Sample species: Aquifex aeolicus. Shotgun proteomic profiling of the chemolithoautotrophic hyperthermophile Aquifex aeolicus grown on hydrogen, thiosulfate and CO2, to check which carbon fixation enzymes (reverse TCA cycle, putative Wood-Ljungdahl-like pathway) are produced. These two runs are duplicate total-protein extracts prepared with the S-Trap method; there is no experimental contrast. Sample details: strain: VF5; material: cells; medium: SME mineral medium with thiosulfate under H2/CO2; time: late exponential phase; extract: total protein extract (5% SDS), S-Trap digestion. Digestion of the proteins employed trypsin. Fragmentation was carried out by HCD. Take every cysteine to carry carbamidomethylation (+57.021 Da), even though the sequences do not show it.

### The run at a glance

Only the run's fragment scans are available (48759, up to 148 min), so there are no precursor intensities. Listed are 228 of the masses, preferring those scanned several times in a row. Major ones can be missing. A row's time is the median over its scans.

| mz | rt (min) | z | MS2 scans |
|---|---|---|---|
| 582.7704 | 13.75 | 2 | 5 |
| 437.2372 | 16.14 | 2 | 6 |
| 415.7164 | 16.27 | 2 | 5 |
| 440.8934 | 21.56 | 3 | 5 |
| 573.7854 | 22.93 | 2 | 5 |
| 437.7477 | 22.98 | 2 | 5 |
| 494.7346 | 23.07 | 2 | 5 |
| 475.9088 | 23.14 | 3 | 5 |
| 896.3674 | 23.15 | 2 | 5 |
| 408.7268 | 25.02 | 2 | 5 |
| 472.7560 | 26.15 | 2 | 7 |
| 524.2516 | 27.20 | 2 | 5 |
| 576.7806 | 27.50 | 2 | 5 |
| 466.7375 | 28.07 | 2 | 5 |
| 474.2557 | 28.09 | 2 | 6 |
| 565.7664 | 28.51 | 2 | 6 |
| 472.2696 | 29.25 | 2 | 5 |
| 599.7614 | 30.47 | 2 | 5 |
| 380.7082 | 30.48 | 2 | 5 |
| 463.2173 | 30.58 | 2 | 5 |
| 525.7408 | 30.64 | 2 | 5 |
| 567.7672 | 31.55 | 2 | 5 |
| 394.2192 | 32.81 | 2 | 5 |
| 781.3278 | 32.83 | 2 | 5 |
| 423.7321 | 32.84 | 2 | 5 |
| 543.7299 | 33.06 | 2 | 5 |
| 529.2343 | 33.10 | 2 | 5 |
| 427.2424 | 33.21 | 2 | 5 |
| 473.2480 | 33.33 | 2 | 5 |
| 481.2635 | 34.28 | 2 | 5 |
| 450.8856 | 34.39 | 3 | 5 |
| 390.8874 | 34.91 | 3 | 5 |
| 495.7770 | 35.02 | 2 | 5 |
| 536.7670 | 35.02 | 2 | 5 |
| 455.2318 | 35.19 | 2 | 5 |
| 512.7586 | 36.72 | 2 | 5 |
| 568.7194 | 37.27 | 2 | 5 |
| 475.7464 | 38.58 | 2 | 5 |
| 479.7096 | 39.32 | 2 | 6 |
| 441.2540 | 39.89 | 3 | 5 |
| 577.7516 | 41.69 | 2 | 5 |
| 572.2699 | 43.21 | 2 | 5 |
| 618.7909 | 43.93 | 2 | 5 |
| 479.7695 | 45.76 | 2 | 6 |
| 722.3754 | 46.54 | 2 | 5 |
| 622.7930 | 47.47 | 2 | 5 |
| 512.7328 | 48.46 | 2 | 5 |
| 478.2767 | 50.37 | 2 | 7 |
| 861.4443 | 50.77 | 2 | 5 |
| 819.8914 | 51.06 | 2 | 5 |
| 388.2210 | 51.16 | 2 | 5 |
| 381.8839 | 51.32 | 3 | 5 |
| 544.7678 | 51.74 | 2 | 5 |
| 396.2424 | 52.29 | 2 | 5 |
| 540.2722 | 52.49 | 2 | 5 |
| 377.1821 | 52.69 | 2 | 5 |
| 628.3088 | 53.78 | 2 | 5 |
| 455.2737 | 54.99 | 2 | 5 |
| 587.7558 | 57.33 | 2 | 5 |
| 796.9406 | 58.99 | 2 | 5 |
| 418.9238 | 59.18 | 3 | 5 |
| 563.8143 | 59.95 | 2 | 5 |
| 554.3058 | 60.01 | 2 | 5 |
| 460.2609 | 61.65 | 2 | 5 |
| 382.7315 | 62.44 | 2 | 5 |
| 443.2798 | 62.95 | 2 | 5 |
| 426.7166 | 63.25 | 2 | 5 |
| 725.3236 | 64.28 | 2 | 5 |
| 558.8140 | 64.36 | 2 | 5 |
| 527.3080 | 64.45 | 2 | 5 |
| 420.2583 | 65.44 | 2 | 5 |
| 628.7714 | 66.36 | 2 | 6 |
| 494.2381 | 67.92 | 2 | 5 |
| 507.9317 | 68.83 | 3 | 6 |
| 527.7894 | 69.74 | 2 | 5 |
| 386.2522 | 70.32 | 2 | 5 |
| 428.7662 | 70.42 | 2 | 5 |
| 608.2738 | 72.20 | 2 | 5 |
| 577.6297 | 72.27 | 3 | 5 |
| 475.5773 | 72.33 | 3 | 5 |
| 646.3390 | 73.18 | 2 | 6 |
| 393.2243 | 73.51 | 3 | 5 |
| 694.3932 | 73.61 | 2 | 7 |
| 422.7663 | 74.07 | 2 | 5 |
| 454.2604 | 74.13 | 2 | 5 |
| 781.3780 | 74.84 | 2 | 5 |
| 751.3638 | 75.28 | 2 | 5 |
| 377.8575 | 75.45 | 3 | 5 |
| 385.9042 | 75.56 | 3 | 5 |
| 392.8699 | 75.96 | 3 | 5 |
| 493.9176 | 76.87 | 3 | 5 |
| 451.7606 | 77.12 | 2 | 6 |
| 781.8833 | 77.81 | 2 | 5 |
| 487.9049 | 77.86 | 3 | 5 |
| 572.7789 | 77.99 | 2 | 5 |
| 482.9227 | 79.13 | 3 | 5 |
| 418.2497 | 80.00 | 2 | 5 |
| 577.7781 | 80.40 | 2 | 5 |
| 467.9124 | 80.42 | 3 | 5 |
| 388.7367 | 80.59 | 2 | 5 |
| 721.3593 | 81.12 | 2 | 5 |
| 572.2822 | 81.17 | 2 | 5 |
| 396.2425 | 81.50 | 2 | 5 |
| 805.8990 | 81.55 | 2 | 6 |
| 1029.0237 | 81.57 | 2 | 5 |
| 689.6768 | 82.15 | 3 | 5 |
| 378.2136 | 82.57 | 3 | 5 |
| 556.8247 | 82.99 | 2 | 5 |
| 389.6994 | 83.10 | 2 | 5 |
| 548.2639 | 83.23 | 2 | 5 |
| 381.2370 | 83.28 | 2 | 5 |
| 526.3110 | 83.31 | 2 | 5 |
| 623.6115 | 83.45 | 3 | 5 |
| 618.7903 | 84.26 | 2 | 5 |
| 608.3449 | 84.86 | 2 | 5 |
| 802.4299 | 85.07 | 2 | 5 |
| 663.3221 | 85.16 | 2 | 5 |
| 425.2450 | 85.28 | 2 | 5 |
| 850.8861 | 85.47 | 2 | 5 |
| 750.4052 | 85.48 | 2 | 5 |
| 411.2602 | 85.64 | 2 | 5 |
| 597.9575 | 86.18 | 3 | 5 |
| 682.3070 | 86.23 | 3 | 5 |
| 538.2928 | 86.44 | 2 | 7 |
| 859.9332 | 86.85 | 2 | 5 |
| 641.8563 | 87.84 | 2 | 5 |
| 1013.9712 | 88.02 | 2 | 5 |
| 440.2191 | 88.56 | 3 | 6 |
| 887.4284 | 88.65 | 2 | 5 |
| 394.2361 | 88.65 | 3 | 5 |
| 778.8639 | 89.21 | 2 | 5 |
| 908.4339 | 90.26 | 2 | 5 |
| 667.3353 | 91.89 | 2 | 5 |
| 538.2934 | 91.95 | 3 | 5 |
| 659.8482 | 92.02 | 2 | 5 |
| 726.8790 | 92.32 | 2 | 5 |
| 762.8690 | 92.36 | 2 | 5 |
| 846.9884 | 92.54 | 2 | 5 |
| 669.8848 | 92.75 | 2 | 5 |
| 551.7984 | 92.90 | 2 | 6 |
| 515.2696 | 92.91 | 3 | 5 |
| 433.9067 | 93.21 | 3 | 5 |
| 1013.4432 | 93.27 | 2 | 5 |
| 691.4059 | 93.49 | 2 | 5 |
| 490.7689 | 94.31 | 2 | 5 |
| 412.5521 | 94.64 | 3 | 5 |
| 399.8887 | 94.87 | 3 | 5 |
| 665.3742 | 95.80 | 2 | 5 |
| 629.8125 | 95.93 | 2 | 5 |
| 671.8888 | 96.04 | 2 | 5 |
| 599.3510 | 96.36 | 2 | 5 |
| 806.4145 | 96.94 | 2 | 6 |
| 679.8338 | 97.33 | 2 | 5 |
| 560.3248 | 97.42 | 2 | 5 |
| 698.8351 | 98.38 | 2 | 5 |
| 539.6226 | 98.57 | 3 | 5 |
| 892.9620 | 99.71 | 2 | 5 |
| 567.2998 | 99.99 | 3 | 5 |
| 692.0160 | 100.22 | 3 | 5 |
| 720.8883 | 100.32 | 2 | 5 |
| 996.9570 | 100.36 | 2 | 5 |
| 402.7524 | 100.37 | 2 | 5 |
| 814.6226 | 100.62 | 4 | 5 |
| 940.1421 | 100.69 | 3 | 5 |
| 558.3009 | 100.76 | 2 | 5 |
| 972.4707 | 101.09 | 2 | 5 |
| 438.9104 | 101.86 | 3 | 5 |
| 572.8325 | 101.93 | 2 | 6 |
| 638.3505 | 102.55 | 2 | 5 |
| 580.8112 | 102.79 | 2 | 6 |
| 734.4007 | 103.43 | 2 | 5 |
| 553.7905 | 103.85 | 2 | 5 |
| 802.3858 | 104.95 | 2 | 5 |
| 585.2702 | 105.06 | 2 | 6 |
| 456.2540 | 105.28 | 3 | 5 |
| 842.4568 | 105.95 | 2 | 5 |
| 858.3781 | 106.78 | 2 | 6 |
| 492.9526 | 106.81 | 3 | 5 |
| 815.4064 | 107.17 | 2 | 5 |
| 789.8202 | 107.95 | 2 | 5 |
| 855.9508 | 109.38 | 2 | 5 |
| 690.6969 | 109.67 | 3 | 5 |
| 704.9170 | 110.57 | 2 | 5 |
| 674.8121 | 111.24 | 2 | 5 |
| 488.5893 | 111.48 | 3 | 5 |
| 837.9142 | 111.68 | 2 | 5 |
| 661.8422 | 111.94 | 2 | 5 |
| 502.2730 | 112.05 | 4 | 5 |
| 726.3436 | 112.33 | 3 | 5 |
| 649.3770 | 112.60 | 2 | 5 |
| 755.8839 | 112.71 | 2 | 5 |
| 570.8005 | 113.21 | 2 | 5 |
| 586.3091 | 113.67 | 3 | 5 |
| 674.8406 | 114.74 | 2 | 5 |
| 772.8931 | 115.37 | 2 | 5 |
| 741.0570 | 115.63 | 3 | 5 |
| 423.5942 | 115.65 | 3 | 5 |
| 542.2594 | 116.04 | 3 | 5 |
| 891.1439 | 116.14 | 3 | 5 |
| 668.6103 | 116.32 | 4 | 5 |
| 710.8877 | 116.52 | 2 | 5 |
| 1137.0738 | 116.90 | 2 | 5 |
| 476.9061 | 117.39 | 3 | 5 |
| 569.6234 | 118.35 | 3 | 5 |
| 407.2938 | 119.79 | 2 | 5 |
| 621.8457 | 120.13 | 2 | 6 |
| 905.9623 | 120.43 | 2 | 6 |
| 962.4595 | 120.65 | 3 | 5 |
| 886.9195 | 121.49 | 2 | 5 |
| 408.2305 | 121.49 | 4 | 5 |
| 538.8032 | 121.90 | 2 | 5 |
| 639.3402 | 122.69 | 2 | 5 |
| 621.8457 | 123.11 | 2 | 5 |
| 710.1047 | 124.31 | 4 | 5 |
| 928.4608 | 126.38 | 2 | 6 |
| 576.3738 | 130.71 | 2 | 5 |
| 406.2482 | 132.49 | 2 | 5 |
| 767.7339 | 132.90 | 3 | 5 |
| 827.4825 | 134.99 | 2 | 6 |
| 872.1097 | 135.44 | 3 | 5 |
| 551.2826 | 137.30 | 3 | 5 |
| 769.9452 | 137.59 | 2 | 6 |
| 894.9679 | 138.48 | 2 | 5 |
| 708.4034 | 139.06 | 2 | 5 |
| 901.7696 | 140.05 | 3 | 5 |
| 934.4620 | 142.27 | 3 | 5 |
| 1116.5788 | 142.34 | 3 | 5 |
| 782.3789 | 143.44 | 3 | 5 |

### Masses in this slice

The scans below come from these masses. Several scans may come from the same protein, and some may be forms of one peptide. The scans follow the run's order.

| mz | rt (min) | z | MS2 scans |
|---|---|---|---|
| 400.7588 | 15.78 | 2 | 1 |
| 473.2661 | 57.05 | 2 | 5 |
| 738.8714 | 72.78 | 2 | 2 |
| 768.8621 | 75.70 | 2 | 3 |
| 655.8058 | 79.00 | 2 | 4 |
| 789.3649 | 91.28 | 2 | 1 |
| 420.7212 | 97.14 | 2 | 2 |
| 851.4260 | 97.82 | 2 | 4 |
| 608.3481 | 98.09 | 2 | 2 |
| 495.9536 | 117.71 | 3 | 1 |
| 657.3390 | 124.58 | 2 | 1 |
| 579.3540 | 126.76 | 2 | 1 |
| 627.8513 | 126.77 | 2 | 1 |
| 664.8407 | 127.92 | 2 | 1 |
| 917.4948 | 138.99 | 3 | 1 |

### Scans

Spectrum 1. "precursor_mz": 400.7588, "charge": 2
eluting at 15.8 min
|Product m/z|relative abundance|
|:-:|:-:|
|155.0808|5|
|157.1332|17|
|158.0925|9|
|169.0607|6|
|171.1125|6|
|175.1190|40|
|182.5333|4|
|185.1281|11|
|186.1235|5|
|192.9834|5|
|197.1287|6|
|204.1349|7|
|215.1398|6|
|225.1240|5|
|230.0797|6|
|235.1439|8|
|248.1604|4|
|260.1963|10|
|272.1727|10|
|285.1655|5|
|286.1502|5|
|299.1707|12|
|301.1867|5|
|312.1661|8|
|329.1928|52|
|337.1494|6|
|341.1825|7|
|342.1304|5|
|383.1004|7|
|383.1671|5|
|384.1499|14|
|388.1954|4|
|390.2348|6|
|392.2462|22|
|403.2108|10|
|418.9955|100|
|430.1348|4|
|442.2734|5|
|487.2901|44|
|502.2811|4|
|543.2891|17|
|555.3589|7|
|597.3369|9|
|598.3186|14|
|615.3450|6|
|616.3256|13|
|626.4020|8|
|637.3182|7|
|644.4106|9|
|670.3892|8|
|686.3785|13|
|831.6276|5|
Suggested sequence: RVSVIAR
Probability: 50%
From: Cation transporting ATPase (E1-E2 family) (ctrA1, O66938), if the peptide is right
Fragment annotation: y1 175.1190, y6 644.4106, b4 442.2734, b5 555.3589, b6 626.4020, y1-NH3 158.0925, precursor-NH3++ 392.2462

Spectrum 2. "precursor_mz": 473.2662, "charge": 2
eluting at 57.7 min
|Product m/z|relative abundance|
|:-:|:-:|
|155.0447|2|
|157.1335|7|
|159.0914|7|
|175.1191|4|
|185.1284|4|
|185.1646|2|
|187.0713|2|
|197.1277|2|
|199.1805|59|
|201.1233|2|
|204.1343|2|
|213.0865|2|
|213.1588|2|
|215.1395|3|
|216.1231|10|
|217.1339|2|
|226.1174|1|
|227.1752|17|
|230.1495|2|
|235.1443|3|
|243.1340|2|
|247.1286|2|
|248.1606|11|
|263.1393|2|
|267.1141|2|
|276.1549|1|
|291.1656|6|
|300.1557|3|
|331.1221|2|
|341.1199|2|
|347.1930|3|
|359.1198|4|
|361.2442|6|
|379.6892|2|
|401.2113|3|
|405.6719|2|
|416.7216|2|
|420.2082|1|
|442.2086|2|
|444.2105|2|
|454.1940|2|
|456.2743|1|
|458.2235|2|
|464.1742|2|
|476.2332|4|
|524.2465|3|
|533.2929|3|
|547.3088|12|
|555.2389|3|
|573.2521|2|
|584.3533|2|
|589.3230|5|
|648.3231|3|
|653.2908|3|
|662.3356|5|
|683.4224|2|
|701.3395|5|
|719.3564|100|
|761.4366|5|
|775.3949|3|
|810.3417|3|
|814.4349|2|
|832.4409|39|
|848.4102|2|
Suggested sequence: ILADLESGK
Probability: 99%
From: Uncharacterized protein aq_493 (aq_493, O66783)
Fragment annotation: y2 204.1343, y3 291.1656, y4 420.2082, y5 533.2929, y6 648.3231, y7 719.3564, y8 832.4409, y8++ 416.7216, b2 227.1752, y7-H2O 701.3395, y8-H2O 814.4349, a2 199.1805, internal LA-CO 157.1335, internal LA 185.1284, internal AD 187.0713, internal LE-CO 215.1395, internal LE 243.1340, internal LAD 300.1557

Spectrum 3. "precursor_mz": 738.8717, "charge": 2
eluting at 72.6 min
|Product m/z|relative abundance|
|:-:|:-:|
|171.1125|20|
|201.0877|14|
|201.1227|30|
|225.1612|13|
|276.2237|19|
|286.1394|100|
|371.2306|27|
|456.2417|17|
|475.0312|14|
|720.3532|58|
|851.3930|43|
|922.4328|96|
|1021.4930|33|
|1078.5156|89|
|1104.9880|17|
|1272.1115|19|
Suggested sequence: VADIGVAMGSGTEAAK
Probability: 90%
From: Cation transporting ATPase (E1-E2 family) (ctrA1, O66938)
Fragment annotation: y8 720.3532, y9 851.3930, y10 922.4328, y11 1021.4930, y12 1078.5156, b2 171.1125, b3 286.1394, b5 456.2417, y2-NH3 201.1227, internal EA 201.0877

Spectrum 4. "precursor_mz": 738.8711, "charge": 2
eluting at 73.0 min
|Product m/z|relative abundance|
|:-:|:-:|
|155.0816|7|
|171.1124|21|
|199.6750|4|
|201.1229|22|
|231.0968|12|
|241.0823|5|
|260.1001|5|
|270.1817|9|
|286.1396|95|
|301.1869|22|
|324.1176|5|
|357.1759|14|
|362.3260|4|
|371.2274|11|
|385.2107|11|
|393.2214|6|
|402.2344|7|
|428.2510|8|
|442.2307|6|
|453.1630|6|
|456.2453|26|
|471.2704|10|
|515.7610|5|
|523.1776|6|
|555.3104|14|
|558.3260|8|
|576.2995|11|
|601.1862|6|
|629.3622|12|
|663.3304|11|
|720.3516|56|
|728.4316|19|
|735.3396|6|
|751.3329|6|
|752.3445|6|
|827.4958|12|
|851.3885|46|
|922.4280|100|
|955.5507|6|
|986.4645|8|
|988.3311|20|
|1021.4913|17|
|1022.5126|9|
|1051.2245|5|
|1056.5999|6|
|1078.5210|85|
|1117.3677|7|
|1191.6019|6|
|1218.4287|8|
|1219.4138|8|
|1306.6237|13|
The same precursor as scan 3 and at about the same time. Shared peaks include that scan's b2, b3, b5, y8, y9, y10, y11 and y12.
Suggested sequence: VADIGVAMGSGTEAAK
Probability: 99%
From: Cation transporting ATPase (E1-E2 family) (ctrA1, O66938)
Fragment annotation: y6 576.2995, y7 663.3304, y8 720.3516, y9 851.3885, y10 922.4280, y11 1021.4913, y12 1078.5210, y13 1191.6019, y14 1306.6237, b2 171.1124, b3 286.1396, b5 456.2453, b6 555.3104, y2-NH3 201.1229, a5 428.2510, internal TE 231.0968, internal IGV 270.1817, internal ADIG 357.1759, internal DIGV 385.2107

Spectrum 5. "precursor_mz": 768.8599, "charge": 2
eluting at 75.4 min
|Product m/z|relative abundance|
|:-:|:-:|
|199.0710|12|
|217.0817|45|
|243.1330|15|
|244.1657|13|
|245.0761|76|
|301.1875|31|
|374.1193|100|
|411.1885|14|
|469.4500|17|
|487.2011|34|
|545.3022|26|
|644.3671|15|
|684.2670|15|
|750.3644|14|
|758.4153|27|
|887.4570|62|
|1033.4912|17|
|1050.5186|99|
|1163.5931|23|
Suggested sequence: DEELYENVNQGVK
Probability: 99%
From: Uncharacterized protein aq_493 (aq_493, O66783)
Fragment annotation: y5 545.3022, y6 644.3671, y7 758.4153, y8 887.4570, y9 1050.5186, y10 1163.5931, b2 245.0761, b3 374.1193, b4 487.2011, y9-NH3 1033.4912, a2 217.0817, internal EL 243.1330

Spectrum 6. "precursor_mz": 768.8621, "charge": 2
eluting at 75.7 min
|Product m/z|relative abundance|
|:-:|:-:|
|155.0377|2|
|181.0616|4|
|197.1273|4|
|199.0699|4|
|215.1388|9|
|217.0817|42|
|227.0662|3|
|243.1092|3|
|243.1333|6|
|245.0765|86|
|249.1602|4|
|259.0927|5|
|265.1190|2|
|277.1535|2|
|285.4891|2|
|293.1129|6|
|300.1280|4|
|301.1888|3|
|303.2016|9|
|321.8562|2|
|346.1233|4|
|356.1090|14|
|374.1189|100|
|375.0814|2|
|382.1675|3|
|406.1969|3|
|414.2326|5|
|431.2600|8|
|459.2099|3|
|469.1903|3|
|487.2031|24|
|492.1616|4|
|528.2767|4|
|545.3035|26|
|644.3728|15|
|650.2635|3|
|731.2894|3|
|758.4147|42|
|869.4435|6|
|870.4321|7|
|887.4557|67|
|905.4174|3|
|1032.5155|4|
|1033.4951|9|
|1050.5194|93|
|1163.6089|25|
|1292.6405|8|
The same precursor as scan 5 and at about the same time. Recurring here: that scan's b3, b4, y5, y6, y7, y8, y9 and y10.
Suggested sequence: DEELYENVNQGVK
Probability: 99%
From: Uncharacterized protein aq_493 (aq_493, O66783)
Fragment annotation: y3 303.2016, y4 431.2600, y5 545.3035, y6 644.3728, y7 758.4147, y8 887.4557, y9 1050.5194, y10 1163.6089, y11 1292.6405, b2 245.0765, b3 374.1189, b4 487.2031, b5 650.2635, y4-NH3 414.2326, y5-NH3 528.2767, y8-H2O 869.4435, y8-NH3 870.4321, y9-H2O 1032.5155, y9-NH3 1033.4951, b2-H2O 227.0662, b3-H2O 356.1090, b4-H2O 469.1903, a2 217.0817, a3 346.1233, a4 459.2099, internal EL-CO 215.1388, internal NQ 243.1092, internal EL 243.1333, internal LY-CO 249.1602, internal EE 259.0927, internal YE-CO 265.1190, internal LY 277.1535, internal YE 293.1129, internal NQG 300.1280, internal ELY 406.1969

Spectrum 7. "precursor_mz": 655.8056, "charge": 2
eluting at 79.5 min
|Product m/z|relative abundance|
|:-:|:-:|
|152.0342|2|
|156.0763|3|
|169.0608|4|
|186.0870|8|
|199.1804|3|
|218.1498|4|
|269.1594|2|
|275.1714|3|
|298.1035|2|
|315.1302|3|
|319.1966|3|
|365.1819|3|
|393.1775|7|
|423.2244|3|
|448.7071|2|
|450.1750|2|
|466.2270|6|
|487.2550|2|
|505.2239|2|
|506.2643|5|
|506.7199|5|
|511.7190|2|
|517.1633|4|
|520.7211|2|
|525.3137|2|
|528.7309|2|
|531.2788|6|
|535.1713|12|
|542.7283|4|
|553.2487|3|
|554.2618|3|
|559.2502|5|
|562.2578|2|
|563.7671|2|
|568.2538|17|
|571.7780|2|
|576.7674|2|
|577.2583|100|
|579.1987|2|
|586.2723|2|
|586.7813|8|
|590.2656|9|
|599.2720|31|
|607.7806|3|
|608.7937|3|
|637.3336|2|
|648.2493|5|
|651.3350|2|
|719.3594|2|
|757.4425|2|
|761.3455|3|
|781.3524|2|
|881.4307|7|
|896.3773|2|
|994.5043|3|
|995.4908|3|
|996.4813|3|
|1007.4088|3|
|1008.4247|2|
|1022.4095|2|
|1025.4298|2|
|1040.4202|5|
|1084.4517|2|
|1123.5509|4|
Suggested sequence: no peptide assigned
Seems to contain ions of: GQEITEEVFEK (2+, m/z 654.82): b2 186.0870, b3 315.1302, y3 423.2244, y5 651.3350, y7 881.4307, y8 994.5043, y9 1123.5509

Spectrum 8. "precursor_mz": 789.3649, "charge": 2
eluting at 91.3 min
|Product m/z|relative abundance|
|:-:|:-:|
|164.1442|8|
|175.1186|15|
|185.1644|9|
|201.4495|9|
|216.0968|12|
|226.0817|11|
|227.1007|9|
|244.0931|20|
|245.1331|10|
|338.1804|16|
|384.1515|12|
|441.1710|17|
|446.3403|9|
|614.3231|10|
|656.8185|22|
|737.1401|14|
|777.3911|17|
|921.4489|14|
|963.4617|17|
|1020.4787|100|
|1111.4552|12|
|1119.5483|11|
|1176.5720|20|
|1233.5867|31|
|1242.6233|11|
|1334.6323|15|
Suggested sequence: ENTGGVGADYYIYR
Probability: 99%
From: Uncharacterized protein aq_493 (aq_493, O66783)
Fragment annotation: y1 175.1186, y2 338.1804, y4 614.3231, y5 777.3911, y7 963.4617, y8 1020.4787, y9 1119.5483, y10 1176.5720, y11 1233.5867, y12 1334.6323, b2 244.0931, b2-H2O 226.0817, b4-H2O 384.1515, b5-H2O 441.1710, a2 216.0968

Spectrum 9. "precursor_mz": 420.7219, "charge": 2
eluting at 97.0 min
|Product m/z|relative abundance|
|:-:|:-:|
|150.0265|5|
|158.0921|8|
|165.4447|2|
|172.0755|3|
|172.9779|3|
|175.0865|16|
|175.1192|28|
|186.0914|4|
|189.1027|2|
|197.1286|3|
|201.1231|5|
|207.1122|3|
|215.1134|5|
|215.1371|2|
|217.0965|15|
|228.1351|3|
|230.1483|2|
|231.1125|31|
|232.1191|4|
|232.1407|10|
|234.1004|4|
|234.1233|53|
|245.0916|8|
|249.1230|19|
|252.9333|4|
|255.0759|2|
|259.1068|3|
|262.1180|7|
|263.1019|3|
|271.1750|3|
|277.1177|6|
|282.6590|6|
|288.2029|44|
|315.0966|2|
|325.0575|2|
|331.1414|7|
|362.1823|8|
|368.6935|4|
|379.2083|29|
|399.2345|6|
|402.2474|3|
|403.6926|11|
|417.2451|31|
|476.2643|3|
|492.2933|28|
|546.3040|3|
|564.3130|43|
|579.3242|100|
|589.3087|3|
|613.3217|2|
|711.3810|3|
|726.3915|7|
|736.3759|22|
Suggested sequence: NFSLFGR
Probability: 99%
From: Uncharacterized protein aq_493 (aq_493, O66783)
Fragment annotation: y1 175.1192, y2 232.1407, y3 379.2083, y4 492.2933, y5 579.3242, y6 726.3915, b2 262.1180, y1-NH3 158.0921, y2-NH3 215.1134, y3-NH3 362.1823, b2-NH3 245.0916, b3-H2O 331.1414, a2 234.1233, internal SL 201.1231

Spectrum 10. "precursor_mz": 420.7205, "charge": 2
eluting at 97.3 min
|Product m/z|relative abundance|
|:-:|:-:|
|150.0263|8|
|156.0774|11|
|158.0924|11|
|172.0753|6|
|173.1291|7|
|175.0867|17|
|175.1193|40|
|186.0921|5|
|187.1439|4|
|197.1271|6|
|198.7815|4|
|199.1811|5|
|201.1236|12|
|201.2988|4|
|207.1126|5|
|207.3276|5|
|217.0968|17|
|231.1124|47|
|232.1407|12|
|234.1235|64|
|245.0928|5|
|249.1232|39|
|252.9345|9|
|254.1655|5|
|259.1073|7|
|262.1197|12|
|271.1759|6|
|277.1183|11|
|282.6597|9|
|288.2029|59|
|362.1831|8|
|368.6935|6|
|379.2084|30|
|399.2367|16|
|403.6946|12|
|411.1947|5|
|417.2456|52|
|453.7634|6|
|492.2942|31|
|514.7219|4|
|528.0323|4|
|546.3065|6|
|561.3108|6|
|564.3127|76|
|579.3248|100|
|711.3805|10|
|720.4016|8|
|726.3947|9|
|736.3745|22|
Same precursor as scan 9 and at about the same time. Shared peaks include scan 9's b2, y1, y2, y3, y4, y5 and y6.
Suggested sequence: NFSLFGR
Probability: 99%
From: Uncharacterized protein aq_493 (aq_493, O66783)
Fragment annotation: y1 175.1193, y2 232.1407, y3 379.2084, y4 492.2942, y5 579.3248, y6 726.3947, b2 262.1197, y1-NH3 158.0924, y3-NH3 362.1831, y5-H2O 561.3108, b2-NH3 245.0928, a2 234.1235

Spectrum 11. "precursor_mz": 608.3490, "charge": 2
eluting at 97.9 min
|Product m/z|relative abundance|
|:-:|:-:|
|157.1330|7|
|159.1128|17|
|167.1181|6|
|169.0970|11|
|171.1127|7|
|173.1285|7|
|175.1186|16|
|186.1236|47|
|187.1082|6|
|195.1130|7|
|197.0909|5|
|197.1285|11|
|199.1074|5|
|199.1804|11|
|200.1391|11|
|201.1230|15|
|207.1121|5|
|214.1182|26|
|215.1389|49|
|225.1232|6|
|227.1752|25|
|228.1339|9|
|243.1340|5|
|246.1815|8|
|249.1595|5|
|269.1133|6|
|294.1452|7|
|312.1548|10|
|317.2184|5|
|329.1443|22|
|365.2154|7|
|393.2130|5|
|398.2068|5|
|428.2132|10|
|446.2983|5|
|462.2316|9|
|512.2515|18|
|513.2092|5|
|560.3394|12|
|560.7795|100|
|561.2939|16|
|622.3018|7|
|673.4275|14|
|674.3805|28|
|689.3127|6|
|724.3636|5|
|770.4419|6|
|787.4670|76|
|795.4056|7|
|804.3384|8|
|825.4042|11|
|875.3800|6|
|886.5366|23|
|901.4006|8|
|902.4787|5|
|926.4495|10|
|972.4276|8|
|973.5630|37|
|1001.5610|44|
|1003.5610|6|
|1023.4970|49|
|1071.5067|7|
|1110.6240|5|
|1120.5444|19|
Suggested sequence: ELSVNLNTVVK
Probability: 99%
From: Uncharacterized protein aq_493 (aq_493, O66783)
Fragment annotation: y2 246.1815, y4 446.2983, y5 560.3394, y6 673.4275, y7 787.4670, y8 886.5366, y9 973.5630, b2 243.1340, y7-NH3 770.4419, b2-H2O 225.1232, b3-H2O 312.1548, a2 215.1389

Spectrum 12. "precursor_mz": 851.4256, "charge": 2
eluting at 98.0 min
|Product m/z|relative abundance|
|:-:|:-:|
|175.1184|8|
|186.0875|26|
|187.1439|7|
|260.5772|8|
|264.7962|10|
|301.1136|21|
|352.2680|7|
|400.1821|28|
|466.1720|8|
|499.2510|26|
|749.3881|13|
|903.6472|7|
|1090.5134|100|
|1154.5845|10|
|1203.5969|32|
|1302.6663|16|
Suggested sequence: NADVVLPEDTPVYNR
Probability: 99%
From: Cation transporting ATPase (E1-E2 family) (ctrA1, O66938)
Fragment annotation: y1 175.1184, y6 749.3881, y9 1090.5134, y10 1203.5969, y11 1302.6663, b2 186.0875, b3 301.1136, b4 400.1821, b5 499.2510

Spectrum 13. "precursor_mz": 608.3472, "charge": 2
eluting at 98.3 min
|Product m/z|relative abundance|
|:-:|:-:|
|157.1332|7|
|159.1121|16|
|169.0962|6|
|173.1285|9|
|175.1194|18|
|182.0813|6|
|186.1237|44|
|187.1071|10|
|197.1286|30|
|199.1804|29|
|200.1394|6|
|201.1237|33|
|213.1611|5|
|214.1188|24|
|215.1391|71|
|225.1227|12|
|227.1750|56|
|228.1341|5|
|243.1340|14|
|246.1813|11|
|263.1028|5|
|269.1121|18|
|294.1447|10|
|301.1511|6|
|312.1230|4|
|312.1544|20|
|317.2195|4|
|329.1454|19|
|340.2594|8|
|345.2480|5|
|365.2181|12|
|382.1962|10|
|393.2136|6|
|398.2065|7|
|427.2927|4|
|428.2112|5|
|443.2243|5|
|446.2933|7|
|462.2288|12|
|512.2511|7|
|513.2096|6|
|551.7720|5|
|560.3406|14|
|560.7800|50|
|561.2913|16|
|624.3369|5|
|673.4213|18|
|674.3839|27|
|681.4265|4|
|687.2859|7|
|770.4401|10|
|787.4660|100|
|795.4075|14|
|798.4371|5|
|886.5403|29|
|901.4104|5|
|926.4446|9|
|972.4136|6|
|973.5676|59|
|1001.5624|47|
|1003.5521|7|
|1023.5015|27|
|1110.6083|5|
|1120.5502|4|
The same precursor as scan 11 and at about the same time. Recurring here: that scan's b2, y2, y4, y5, y6, y7, y8 and y9.
Suggested sequence: ELSVNLNTVVK
Probability: 90%
From: Uncharacterized protein aq_493 (aq_493, O66783)
Fragment annotation: y2 246.1813, y3 345.2480, y4 446.2933, y5 560.3406, y6 673.4213, y7 787.4660, y8 886.5403, y9 973.5676, b2 243.1340, y7-NH3 770.4401, b2-H2O 225.1227, b3-H2O 312.1544, a2 215.1391, internal SVN 301.1511, internal NLNT 443.2243

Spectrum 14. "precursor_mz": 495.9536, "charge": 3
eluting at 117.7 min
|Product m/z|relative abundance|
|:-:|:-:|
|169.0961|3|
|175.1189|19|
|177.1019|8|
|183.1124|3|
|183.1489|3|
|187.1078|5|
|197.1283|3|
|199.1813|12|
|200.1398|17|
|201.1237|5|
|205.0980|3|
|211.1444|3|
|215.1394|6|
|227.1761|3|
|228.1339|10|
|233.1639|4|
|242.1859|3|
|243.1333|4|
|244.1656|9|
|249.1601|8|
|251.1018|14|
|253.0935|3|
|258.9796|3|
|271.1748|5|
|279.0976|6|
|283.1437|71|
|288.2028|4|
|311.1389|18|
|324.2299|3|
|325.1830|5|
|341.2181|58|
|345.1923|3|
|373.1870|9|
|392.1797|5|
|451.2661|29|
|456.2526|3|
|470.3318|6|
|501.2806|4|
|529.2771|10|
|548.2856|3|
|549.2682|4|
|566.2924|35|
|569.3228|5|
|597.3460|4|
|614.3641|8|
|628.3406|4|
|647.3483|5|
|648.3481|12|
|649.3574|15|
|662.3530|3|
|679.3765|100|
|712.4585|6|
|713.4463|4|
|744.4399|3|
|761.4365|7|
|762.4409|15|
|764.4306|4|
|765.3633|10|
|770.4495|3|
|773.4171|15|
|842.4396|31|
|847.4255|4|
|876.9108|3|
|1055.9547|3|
Suggested sequence: LKPAGFVGFLDPPK
Probability: 99%
From: Cation transporting ATPase (E1-E2 family) (ctrA1, O66938)
Fragment annotation: y2 244.1656, y3 341.2181, y5 569.3228, y7 773.4171, b2 242.1859, b6 614.3641, b8 770.4495, y9-H2O++ 501.2806, b4-NH3++ 197.1283, b6-NH3 597.3460
Further peaks fit a co-eluting peptide: FYLDYLR (2+, m/z 495.26): y1 175.1189, y2 288.2028, b2 311.1389, y3 451.2661, y4 566.2924, y5 679.3765, y6 842.4396

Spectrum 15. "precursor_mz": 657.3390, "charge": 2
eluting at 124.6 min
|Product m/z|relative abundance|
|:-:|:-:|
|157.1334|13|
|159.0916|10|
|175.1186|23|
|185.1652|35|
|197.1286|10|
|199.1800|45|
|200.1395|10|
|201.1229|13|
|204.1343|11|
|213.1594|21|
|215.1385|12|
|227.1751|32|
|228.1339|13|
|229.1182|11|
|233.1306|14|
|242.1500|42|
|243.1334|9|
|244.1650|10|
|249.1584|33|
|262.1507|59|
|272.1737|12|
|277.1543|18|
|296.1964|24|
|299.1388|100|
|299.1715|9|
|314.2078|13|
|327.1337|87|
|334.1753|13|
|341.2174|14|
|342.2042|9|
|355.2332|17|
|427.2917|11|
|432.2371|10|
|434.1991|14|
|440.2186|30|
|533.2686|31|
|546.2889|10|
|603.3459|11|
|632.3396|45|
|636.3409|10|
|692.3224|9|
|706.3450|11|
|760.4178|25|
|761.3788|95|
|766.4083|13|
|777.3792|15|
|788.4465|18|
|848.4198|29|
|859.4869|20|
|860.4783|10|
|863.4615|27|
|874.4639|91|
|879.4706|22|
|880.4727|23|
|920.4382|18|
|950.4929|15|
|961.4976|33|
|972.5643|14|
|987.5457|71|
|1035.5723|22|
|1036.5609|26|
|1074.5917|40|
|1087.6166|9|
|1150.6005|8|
Suggested sequence: YYLLEVVGDSR
Probability: 99%
From: Uncharacterized protein aq_493 (aq_493, O66783)
Fragment annotation: y1 175.1186, y2 262.1507, y4 434.1991, y5 533.2686, y6 632.3396, y7 761.3788, y8 874.4639, y9 987.5457, y10 1150.6005, b2 327.1337, b3 440.2186, b7 880.4727, a2 299.1388, internal LL-CO 199.1800, internal EV-CO 201.1229, internal LE-CO 215.1385, internal LL 227.1751, internal EV 229.1182, internal LE 243.1334, internal YL-CO 249.1584, internal YL 277.1543, internal LEV 342.2042

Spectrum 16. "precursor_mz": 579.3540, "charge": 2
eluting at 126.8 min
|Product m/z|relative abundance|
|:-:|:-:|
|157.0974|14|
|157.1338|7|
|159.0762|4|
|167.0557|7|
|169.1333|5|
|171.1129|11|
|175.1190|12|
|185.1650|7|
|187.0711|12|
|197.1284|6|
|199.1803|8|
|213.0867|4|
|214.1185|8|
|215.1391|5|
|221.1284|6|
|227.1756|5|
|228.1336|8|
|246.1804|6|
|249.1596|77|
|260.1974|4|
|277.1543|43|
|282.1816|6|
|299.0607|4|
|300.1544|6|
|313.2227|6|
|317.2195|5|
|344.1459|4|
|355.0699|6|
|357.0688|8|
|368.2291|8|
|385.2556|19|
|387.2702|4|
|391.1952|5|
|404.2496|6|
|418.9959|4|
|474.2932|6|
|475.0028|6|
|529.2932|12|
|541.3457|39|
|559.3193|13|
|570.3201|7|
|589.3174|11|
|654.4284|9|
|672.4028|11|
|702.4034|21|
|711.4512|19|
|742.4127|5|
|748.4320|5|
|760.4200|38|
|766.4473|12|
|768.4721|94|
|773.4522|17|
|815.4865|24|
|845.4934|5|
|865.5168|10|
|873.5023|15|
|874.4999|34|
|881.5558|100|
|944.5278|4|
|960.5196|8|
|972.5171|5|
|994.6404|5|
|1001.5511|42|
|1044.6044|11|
Suggested sequence: YLLGGIGVPIR
Probability: 99%
From: Uncharacterized protein aq_493 (aq_493, O66783)
Fragment annotation: y1 175.1190, y3 385.2556, y5 541.3457, y6 654.4284, y7 711.4512, y8 768.4721, y9 881.5558, y10 994.6404, b2 277.1543, b8 773.4522, y3-NH3 368.2291, a2 249.1596, internal VP-CO 169.1333, internal LG 171.1129, internal VP 197.1284, internal LL-CO 199.1803, internal LL 227.1756, internal LGG 228.1336
Further peaks fit a co-eluting peptide: GVGELLDEVVK (2+, m/z 579.33): b2 157.0974, b3 214.1185, y2 246.1804, y4 474.2932, y5 589.3174, y6 702.4034, y7 815.4865, y8 944.5278, y9 1001.5511

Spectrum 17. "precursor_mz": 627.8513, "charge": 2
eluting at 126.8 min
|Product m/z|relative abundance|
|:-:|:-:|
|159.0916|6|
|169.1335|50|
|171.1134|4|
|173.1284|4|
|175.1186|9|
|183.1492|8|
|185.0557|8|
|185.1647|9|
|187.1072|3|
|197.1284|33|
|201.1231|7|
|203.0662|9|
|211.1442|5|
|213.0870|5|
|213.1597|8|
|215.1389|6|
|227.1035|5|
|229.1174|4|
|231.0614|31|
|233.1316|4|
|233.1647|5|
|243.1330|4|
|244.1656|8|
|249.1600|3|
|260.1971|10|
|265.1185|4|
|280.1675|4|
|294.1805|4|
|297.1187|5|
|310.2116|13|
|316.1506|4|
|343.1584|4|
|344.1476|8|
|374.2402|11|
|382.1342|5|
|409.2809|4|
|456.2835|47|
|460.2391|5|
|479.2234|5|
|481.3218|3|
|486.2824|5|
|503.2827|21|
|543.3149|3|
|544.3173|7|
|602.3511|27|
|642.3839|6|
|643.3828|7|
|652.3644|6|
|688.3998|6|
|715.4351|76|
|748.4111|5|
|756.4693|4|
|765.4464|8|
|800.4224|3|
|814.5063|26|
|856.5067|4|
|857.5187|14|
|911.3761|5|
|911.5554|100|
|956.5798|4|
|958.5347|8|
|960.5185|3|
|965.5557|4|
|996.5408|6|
Suggested sequence: DDLPVLVENLK
Probability: 99%
From: Uncharacterized protein aq_493 (aq_493, O66783)
Fragment annotation: y2 260.1971, y3 374.2402, y4 503.2827, y5 602.3511, y6 715.4351, y7 814.5063, y8 911.5554, y8++ 456.2835, b2 231.0614, b3 344.1476, a2 203.0662, a3 316.1506, internal PV-CO 169.1335, internal LP-CO 183.1492, internal VL-CO 185.1647, internal PV 197.1284, internal DL-CO 201.1231, internal LP 211.1442, internal VL 213.1597, internal DL 229.1174, internal LPV 310.2116, internal PVLV 409.2809, internal PVLVEN 652.3644

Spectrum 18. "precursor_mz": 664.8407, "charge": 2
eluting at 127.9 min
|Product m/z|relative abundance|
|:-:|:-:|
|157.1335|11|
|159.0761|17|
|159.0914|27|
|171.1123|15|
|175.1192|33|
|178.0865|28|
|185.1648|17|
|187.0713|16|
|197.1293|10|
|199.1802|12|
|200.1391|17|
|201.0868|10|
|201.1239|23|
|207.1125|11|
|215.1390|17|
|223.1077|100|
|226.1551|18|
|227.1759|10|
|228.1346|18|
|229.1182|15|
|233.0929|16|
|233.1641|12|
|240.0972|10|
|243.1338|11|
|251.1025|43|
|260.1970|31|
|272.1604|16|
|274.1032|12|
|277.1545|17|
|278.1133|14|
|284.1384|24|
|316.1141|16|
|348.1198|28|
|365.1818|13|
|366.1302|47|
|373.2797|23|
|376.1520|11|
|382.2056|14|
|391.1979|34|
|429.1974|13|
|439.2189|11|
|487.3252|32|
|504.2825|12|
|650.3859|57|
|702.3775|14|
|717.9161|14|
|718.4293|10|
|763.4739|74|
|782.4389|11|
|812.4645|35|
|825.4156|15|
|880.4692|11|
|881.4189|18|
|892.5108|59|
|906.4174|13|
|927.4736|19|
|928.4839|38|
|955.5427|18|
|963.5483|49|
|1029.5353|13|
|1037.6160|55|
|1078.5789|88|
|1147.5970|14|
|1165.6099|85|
Suggested sequence: YSDAELYNLLK
Probability: 99%
From: Cation transporting ATPase (E1-E2 family) (ctrA1, O66938)
Fragment annotation: y2 260.1970, y3 373.2797, y4 487.3252, y5 650.3859, y6 763.4739, y7 892.5108, y8 963.5483, y9 1078.5789, y10 1165.6099, b2 251.1025, b3 366.1302, y10-H2O 1147.5970, b2-H2O 233.0929, b3-H2O 348.1198, a2 223.1077, internal DA-CO 159.0761, internal DA 187.0713, internal LL-CO 199.1802, internal NL-CO 200.1391, internal AE 201.0868, internal EL-CO 215.1390, internal LL 227.1759, internal NL 228.1346, internal EL 243.1338, internal SDA 274.1032, internal LY 277.1545, internal YN 278.1133, internal DAE 316.1141, internal LYN 391.1979, internal DAEL 429.1974, internal LYNL 504.2825

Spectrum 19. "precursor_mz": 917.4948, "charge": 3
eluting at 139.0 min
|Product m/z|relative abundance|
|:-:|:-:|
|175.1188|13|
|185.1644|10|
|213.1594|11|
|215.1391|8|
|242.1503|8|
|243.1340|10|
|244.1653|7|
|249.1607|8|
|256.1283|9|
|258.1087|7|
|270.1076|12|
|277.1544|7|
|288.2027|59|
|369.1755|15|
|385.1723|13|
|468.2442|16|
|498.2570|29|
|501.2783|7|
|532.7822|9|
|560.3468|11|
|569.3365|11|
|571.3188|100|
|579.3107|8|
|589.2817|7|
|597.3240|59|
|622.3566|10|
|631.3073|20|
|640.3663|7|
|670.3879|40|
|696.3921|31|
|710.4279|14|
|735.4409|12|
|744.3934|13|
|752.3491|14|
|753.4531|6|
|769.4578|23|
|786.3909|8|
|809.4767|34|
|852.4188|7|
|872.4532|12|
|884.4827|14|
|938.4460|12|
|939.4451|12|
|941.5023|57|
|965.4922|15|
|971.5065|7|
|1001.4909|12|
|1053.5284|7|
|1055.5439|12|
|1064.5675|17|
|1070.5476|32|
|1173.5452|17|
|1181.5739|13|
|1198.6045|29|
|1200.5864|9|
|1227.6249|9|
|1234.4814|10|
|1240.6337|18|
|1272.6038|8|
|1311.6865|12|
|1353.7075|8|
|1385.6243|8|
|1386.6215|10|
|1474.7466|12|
Suggested sequence: VIPASELVPGDVVYIQEGDVVPADIR
Probability: 98%
From: Cation transporting ATPase (E1-E2 family) (ctrA1, O66938)
Fragment annotation: y1 175.1188, y2 288.2027, y5 571.3188, y6 670.3879, y7 769.4578, y8 884.4827, y9 941.5023, y10 1070.5476, y11 1198.6045, y12 1311.6865, y13 1474.7466, y18++ 971.5065, b2 213.1594, b6 597.3240, b8 809.4767, y5-H2O++ 277.1544, y10-NH3 1053.5284, y11-NH3 1181.5739, b6-H2O 579.3107, a2 185.1644, internal EL-CO 215.1391, internal IQ 242.1503, internal EL 243.1340, internal PAS 256.1283, internal QE 258.1087, internal PGD 270.1076, internal VPGD 369.1755, internal PASE 385.1723, internal PGDVV 468.2442, internal PASEL 498.2570, internal PGDVVY 631.3073

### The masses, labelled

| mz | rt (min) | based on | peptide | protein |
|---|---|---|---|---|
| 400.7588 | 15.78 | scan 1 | RVSVIAR (only a guess) | ctrA1, if the peptide is right |
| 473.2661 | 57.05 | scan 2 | ILADLESGK | aq_493 |
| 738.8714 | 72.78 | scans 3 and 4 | VADIGVAMGSGTEAAK | ctrA1 |
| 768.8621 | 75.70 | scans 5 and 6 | DEELYENVNQGVK | aq_493 |
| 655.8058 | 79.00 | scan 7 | unknown | - |
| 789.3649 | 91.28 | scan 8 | ENTGGVGADYYIYR | aq_493 |
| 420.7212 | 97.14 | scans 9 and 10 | NFSLFGR | aq_493 |
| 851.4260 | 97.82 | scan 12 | NADVVLPEDTPVYNR | ctrA1 |
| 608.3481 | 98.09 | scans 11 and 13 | ELSVNLNTVVK | aq_493 |
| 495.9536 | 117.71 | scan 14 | LKPAGFVGFLDPPK | ctrA1 |
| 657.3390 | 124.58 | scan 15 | YYLLEVVGDSR | aq_493 |
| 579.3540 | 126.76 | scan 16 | YLLGGIGVPIR | aq_493 |
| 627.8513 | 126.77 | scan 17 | DDLPVLVENLK | aq_493 |
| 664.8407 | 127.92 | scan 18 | YSDAELYNLLK | ctrA1 |
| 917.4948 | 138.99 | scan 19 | VIPASELVPGDVVYIQEGDVVPADIR | ctrA1 |

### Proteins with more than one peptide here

- Scans 2, 5, 6, 8, 9, 10, 11, 13, 15, 16 and 17: 8 peptides of Uncharacterized protein aq_493 (aq_493, O66783). These scans cover residues 50-71, 101-109, 118-130, 173-183, 213-219, 229-242 and 312-322 of its 322 residues.
- Scans 3, 4, 12, 14, 18 and 19: 5 peptides of Cation transporting ATPase (E1-E2 family) (ctrA1, O66938). These scans cover residues 125-150, 174-188, 468-481, 534-544 and 586-601 of its 835 residues. Scan 1 may belong here too.